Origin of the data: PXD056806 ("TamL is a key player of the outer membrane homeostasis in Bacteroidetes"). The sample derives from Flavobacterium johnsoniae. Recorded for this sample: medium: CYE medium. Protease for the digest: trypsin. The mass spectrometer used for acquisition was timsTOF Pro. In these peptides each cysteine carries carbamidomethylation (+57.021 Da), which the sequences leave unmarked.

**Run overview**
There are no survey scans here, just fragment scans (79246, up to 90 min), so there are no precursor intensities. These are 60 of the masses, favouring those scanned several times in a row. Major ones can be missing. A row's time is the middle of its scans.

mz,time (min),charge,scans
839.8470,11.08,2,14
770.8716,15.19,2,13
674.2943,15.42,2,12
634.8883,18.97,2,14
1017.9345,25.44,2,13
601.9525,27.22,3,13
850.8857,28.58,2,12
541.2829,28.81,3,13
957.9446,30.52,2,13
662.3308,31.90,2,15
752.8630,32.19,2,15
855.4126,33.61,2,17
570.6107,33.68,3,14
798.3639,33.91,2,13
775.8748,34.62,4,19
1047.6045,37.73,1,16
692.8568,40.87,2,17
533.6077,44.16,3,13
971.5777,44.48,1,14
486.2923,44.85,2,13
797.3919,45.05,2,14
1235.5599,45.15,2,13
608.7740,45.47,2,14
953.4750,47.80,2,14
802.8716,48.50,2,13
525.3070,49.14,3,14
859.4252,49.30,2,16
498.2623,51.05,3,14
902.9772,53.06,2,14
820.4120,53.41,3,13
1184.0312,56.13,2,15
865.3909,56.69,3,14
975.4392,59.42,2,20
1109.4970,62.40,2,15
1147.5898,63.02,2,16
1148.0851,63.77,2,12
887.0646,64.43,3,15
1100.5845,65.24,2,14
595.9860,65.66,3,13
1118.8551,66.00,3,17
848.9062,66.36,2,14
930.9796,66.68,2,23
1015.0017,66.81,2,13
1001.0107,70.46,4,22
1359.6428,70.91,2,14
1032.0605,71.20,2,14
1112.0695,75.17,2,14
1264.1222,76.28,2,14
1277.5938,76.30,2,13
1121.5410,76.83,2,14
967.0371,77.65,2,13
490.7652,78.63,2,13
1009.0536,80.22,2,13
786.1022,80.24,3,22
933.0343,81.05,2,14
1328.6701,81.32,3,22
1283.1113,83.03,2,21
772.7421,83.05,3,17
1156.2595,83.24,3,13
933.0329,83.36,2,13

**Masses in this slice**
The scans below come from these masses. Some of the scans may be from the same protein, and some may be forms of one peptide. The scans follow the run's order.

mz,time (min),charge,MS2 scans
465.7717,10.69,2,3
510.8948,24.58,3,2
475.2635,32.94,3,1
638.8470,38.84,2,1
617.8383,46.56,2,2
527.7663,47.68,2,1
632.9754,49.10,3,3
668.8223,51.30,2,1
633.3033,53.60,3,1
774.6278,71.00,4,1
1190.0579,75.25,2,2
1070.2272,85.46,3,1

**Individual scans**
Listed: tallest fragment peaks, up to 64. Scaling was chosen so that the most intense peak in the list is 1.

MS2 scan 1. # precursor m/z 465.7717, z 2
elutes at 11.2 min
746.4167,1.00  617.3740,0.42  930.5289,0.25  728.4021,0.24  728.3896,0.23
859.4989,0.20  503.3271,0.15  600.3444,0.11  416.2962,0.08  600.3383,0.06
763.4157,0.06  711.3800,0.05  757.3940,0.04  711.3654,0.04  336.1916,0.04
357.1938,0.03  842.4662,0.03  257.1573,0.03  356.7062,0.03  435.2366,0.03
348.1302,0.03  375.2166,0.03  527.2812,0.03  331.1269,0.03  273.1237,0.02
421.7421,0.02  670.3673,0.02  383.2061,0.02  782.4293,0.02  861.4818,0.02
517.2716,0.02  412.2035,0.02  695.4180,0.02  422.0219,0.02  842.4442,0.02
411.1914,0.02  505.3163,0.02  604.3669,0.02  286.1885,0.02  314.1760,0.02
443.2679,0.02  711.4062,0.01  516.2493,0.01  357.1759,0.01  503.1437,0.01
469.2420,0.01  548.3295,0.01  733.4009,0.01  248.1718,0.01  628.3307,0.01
Top hit: ALENSLKR [99%]
Protein: Protein tas (Fjoh_0830, A5FLP8)
Fragment annotation: y2-NH3 (286.1885), b3 (314.1760), int ENS (331.1269), int LEN (357.1759), b4-NH3 (411.1914), y3 (416.2962), y7-NH3²⁺ (421.7421), y4 (503.3271), a6 (600.3383), y5-NH3 (600.3444), y5 (617.3740), b6 (628.3307), y6-H2O (728.4021), y6 (746.4167), y7-NH3 (842.4662), y7 (859.4989)

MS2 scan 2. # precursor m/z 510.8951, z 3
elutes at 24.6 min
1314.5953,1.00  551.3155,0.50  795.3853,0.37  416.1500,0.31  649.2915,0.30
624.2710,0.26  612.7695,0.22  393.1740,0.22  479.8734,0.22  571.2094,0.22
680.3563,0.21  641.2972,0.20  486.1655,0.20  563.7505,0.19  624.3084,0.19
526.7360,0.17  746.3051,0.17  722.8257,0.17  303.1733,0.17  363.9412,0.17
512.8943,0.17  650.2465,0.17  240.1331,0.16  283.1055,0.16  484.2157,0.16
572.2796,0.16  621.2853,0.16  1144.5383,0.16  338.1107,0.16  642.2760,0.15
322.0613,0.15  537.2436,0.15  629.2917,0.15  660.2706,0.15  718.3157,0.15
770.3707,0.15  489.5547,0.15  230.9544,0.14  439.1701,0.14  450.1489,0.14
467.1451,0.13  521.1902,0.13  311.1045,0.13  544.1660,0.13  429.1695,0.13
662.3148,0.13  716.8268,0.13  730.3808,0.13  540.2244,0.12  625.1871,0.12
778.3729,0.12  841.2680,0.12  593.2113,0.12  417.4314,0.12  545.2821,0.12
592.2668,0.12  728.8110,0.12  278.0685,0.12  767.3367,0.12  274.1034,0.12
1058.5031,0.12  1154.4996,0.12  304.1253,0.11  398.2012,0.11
Top hit: SEGNSNFDEFEKK [99%]
Protein: Uncharacterized protein (SAMN05444388_101399, A0A1M6R1M9)
Fragment annotation: b3 (274.1034), y6²⁺ (398.2012), int DEFE (521.1902), y4 (551.3155), y9-NH3²⁺ (563.7505), b6-H2O (571.2094), y9²⁺ (572.2796), y10²⁺ (629.2917), y11-NH3²⁺ (649.2915), y5 (680.3563), y6-NH3 (778.3729), y6 (795.3853), y11 (1314.5953)

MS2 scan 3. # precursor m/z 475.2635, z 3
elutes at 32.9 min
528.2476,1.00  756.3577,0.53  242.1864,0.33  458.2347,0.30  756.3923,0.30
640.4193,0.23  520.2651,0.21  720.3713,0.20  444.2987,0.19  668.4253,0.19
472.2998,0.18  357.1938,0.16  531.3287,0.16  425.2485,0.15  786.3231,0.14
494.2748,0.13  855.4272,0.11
Top hit: KMLVPVVEESHR [90%]
Protein: Transporter, CPA2 family (SAMN05444388_11199, A0A1M5TER6)
Fragment annotation: a4 (444.2987), b4 (472.2998), y4 (528.2476), a6 (640.4193), b6 (668.4253), y6 (756.3577), y7 (855.4272)

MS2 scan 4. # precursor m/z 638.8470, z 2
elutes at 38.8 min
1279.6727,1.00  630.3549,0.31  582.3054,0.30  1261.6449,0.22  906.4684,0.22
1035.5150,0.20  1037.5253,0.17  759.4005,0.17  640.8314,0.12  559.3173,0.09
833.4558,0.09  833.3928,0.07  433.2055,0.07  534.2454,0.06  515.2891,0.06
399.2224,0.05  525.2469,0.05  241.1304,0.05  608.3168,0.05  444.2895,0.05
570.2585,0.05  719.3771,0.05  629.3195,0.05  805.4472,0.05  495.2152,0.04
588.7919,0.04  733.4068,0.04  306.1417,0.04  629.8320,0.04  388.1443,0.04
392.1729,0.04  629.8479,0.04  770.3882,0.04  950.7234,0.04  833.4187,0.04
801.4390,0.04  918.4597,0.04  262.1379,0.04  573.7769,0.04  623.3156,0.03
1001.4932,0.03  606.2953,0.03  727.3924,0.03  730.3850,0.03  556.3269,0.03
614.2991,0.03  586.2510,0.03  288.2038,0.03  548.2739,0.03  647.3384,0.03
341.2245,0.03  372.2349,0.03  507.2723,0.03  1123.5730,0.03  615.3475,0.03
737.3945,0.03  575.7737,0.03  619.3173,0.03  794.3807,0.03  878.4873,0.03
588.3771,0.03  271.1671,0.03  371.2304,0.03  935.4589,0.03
Top hit: IKEFEADGVIR [99%]
Protein: DUF4421 domain-containing protein (Fjoh_2169, A5FHX0)
Fragment annotation: y2 (288.2038), b3 (371.2304), y4 (444.2895), y5 (559.3173), y10²⁺ (582.3054), b5-H2O (629.3195), precursor-H2O²⁺ (629.8479), y6 (630.3549), b5 (647.3384), y7 (759.4005), b7 (833.3928), y8 (906.4684), y9 (1035.5150)

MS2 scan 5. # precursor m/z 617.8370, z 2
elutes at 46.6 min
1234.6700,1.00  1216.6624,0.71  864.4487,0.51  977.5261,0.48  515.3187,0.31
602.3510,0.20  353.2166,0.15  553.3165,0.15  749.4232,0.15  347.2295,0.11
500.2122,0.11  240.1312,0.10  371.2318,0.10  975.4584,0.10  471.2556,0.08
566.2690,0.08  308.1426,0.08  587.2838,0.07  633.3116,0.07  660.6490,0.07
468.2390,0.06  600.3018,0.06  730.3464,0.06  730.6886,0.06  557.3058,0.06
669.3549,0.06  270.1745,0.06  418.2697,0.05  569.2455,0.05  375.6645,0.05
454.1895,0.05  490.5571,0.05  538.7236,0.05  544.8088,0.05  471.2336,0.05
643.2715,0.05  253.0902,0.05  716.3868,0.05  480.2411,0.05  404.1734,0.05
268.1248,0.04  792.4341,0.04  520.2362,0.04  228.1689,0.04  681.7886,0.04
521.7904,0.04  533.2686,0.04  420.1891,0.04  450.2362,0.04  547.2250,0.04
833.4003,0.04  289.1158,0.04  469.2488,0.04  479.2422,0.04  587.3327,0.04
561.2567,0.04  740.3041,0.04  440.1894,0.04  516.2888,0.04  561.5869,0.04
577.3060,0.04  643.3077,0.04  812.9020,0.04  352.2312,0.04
Top hit: EKLDFSPASIK [99%]
Protein: Protein tas (Fjoh_0830, A5FLP8)
Fragment annotation: b2-H2O (240.1312), y3 (347.2295), b3-H2O (353.2166), b3 (371.2318), y4 (418.2697), b4-H2O (468.2390), b9-H2O²⁺ (479.2422), y5 (515.3187), y10-NH3²⁺ (544.8088), y10²⁺ (553.3165), y6 (602.3510), y7 (749.4232), y8 (864.4487), y9 (977.5261), precursor (1234.6700)

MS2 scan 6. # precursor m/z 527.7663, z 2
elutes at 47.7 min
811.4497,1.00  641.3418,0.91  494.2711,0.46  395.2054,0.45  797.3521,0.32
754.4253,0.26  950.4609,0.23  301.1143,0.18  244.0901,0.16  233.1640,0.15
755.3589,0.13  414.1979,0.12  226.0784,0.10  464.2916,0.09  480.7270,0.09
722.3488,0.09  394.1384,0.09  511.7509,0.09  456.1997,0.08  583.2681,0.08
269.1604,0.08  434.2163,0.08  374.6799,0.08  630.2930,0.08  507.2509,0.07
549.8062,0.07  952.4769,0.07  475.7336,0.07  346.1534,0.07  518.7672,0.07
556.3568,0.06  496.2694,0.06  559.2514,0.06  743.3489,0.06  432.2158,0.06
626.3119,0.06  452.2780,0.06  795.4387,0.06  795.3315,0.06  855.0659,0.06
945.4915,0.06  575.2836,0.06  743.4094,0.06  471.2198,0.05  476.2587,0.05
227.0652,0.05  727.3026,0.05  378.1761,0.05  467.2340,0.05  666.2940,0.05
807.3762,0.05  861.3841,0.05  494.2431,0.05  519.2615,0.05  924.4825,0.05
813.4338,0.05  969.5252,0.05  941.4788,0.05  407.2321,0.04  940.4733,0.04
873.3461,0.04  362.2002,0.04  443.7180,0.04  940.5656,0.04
Top hit: NEGIFVGYR [99%]
Protein: Candidate beta-glycosidase Glycoside hydrolase family 3 (Fjoh_3389, A5FEH0)
Fragment annotation: b2-H2O (226.0784), b2-NH3 (227.0652), b2 (244.0901), b3 (301.1143), y3-NH3 (378.1761), y3 (395.2054), b4 (414.1979), y4-H2O (476.2587), y4 (494.2711), precursor-H2O²⁺ (518.7672), precursor-NH3²⁺ (519.2615), y5 (641.3418), y6 (754.4253), y7 (811.4497)

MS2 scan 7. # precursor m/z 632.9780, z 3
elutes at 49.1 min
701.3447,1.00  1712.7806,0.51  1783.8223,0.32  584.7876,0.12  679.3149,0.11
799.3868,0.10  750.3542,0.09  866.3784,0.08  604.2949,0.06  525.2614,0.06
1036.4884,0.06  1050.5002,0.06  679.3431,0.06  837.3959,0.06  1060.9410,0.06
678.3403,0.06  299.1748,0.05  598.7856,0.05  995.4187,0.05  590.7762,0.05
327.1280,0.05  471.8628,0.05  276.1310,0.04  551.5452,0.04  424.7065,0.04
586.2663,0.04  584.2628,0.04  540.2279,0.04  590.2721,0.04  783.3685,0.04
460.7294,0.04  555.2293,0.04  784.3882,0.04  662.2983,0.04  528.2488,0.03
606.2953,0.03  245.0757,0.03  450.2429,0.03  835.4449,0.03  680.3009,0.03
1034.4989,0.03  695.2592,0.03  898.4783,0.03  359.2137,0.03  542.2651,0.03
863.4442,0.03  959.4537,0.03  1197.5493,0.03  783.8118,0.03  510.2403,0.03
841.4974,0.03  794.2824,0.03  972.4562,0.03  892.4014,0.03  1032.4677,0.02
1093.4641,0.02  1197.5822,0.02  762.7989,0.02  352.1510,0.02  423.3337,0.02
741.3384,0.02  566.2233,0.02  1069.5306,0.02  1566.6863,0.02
Top hit: LADNGAHALGEFPGGDEVK [99%]
Protein: Candidate beta-glycosidase Glycoside hydrolase family 3 (Fjoh_3389, A5FEH0)
Fragment annotation: int DE (245.0757), int PGGD (327.1280), y8²⁺ (424.7065), b10²⁺ (460.7294), b11²⁺ (525.2614), b6 (542.2651), b12-NH3²⁺ (590.2721), b12-NH3²⁺ 13C (590.7762), b12²⁺ (598.7856), y6 (604.2949), b7-NH3 (662.2983), y13²⁺ (678.3403), b7 (679.3149), y7 (701.3447), b8 (750.3542), y16²⁺ (799.3868), a9 (835.4449), b9 (863.4442), y18²⁺ (892.4014), y9-H2O (959.4537), b11-NH3 (1032.4677), y10 (1034.4989), y17 (1712.7806), y18 (1783.8223)

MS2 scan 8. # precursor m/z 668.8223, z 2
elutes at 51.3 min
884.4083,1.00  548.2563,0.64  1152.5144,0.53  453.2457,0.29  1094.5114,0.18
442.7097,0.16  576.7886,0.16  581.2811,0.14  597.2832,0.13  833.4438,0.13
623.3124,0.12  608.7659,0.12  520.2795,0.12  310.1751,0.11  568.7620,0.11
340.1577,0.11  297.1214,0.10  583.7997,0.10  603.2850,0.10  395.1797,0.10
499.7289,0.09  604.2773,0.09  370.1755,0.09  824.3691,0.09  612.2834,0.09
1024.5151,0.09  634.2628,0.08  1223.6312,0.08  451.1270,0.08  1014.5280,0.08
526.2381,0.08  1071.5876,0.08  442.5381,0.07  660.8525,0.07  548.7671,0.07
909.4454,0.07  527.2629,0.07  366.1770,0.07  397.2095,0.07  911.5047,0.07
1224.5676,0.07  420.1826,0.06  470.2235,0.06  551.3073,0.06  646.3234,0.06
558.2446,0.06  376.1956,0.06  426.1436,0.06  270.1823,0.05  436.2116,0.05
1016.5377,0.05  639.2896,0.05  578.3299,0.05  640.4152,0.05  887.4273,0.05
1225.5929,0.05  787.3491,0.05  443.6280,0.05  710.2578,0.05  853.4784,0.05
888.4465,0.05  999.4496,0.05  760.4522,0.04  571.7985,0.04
Top hit: IAGPNPNFGYMR [90%]
Protein: Protein tas (Fjoh_0830, A5FLP8)
Fragment annotation: int GPNP (366.1770), y7²⁺ (442.7097), b5 (453.2457), y8²⁺ (499.7289), y4 (526.2381), y9²⁺ (548.2563), y11²⁺ (612.2834), b7-H2O (646.3234), y6 (787.3491), y7 (884.4083), y10 (1152.5144)

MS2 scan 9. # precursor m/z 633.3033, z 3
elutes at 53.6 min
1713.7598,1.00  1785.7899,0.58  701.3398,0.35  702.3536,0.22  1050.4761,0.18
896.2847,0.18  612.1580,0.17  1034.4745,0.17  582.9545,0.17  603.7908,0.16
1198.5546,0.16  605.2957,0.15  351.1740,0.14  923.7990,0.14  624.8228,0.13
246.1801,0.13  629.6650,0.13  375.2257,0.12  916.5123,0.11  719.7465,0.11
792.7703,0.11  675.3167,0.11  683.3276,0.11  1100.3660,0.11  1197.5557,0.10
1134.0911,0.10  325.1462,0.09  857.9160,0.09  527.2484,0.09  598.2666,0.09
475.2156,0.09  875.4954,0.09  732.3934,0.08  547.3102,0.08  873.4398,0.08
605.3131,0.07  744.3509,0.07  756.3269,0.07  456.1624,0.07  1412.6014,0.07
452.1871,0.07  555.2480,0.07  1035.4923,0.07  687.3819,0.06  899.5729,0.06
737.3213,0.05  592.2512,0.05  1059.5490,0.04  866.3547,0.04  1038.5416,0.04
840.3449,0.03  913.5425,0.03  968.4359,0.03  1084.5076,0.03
Top hit: LADN(+0.98)GAHALGEFPGGDEVK [70%]
Protein: Candidate beta-glycosidase Glycoside hydrolase family 3 (Fjoh_3389, A5FEH0), if the peptide is right
Fragment annotation: y2 (246.1801), y7²⁺ (351.1740), y3 (375.2257), y7-H2O (683.3276), y7 (701.3398), y10 (1034.4745), b11 (1050.4761), b12 (1197.5557), y17 (1713.7598)

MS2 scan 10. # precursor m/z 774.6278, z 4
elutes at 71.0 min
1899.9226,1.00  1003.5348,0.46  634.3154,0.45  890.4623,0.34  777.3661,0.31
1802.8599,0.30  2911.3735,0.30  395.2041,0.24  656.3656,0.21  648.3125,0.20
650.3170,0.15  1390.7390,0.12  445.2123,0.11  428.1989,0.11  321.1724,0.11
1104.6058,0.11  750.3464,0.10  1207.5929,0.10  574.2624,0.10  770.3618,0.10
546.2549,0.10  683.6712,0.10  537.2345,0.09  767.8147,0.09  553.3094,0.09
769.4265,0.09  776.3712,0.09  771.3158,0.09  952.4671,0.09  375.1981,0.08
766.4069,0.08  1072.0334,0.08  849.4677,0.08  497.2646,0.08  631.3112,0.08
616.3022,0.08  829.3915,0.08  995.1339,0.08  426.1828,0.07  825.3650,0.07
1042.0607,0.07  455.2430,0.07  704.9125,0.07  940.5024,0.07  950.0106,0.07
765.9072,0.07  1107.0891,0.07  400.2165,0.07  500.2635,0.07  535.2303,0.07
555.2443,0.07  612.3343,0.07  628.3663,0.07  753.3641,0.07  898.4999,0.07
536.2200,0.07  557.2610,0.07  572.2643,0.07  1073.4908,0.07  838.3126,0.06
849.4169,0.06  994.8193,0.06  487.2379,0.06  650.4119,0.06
Relative to scan 7, this peptide measures about 1198.57 Da heavier. Shared peaks include that scan's b8. Shifted by that mass: that scan's y6 to 1802.8599 (y16 here), y7 to 1899.9226 (y17 here), y17 to 2911.3735 (y27 here).
Top hit: LADNGAHALGEFPGGDEVKYNEGIFVGYR [90%]
Protein: Candidate beta-glycosidase Glycoside hydrolase family 3 (Fjoh_3389, A5FEH0)
Fragment annotation: y5²⁺ (321.1724), y3 (395.2041), int PGGDEV (555.2443), b8 (750.3464), precursor-NH3⁴⁺ (770.3618), y8 (940.5024), y28³⁺ (994.8193), y16 (1802.8599), y17 (1899.9226), y27 (2911.3735)

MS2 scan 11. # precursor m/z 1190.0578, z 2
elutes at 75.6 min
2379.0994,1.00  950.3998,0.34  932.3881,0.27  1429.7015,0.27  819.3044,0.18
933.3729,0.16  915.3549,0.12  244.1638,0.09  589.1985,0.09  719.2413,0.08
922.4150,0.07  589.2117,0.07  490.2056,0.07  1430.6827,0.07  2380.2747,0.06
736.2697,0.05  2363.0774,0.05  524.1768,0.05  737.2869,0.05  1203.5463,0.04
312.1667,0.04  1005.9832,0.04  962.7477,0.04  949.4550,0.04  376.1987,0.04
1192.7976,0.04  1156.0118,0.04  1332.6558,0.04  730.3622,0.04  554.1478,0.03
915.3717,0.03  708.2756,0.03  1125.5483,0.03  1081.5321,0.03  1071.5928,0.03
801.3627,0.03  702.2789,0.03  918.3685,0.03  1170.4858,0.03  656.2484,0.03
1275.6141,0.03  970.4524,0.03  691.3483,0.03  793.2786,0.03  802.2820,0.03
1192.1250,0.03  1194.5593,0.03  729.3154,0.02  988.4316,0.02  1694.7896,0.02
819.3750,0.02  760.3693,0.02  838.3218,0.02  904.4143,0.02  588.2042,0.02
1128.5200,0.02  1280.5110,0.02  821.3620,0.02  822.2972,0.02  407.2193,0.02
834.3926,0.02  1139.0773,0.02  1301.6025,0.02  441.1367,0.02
Top hit: MDNNNFTIPGVDINYTYYPK [90%]
Protein: DUF4421 domain-containing protein (Fjoh_2169, A5FHX0)
Fragment annotation: y2 (244.1638), int NNNF (490.2056), b5 (589.1985), a6 (708.2756), b6-NH3 (719.2413), b6 (736.2697), b7-H2O (819.3044), y6 (834.3926), b8-H2O (932.3881), b8-NH3 (933.3729), b8 (950.3998), b11 (1203.5463), y10 (1275.6141), y11 (1332.6558), y12 (1429.7015), precursor (2379.0994)

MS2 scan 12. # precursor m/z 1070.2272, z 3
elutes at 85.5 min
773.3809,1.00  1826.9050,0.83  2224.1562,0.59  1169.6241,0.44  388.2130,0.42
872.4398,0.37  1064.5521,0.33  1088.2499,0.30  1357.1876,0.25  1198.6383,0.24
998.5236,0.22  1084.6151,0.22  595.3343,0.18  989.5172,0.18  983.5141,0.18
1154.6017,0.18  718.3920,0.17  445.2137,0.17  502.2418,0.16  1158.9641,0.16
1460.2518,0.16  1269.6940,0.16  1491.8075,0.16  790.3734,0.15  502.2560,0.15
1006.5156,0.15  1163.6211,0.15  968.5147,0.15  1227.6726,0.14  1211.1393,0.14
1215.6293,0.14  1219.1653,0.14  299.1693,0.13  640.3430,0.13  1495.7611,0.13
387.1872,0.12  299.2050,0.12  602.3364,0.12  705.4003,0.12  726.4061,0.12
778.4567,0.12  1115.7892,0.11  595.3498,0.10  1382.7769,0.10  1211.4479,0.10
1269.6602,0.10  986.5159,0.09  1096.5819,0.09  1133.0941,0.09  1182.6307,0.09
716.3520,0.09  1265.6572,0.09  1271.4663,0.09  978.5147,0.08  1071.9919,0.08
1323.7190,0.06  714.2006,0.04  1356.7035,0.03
Top hit: EVPGIVQGWFLGTEAGNALANVLVGDVNPSGK [90%]
Protein: Candidate beta-glycosidase Glycoside hydrolase family 3 (Fjoh_3389, A5FEH0)
Fragment annotation: int NAL (299.1693), y8²⁺ (387.1872), y4 (388.2130), y5 (502.2560), b6 (595.3498), b7-H2O (705.4003), y7 (716.3520), y15-H2O²⁺ (718.3920), y8 (773.3809), y9 (872.4398), y10-NH3 (968.5147), y21-NH3²⁺ (983.5141), precursor-NH3³⁺ (1064.5521), y11 (1084.6151), y12 (1198.6383), b12-H2O (1265.6572), y13 (1269.6940), y27²⁺ (1357.1876), y14 (1382.7769), b14-H2O (1495.7611), b18 (1826.9050), b22 (2224.1562)

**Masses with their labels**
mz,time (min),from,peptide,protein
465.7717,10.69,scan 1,ALENSLKR,Protein tas (A5FLP8)
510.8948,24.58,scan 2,SEGNSNFDEFEKK,Uncharacterized protein (A0A1M6R1M9)
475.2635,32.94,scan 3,KMLVPVVEESHR,"Transporter, CPA2 family (A0A1M5TER6)"
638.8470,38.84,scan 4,IKEFEADGVIR,DUF4421 domain-containing protein (A5FHX0)
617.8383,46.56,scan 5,EKLDFSPASIK,Protein tas (A5FLP8)
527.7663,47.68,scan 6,NEGIFVGYR,Candidate beta-glycosidase Glycoside hydrolase family 3 (A5FEH0)
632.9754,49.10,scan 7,LADNGAHALGEFPGGDEVK,Candidate beta-glycosidase Glycoside hydrolase family 3 (A5FEH0)
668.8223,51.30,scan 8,IAGPNPNFGYMR,Protein tas (A5FLP8)
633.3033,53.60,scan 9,LADN(+0.98)GAHALGEFPGGDEVK (uncertain),"Candidate beta-glycosidase Glycoside hydrolase family 3 (A5FEH0), if the peptide is right"
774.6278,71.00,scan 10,LADNGAHALGEFPGGDEVKYNEGIFVGYR,Candidate beta-glycosidase Glycoside hydrolase family 3 (A5FEH0)
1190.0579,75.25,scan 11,MDNNNFTIPGVDINYTYYPK,DUF4421 domain-containing protein (A5FHX0)
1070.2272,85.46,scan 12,EVPGIVQGWFLGTEAGNALANVLVGDVNPSGK,Candidate beta-glycosidase Glycoside hydrolase family 3 (A5FEH0)

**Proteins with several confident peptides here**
- Scans 1, 5 and 8: 3 peptides of Protein tas (Fjoh_0830, A5FLP8). These scans cover residues 88-110 and 112-119 of its 345 residues.
- Scans 4 and 11: 2 peptides of DUF4421 domain-containing protein (Fjoh_2169, A5FHX0). These scans cover residues 118-128 and 207-226 of its 409 residues.
- Scans 6, 7, 10 and 12: 4 peptides of Candidate beta-glycosidase Glycoside hydrolase family 3 (Fjoh_3389, A5FEH0). These scans cover residues 532-563 and 572-600 of its 738 residues. Scan 9 may belong here too.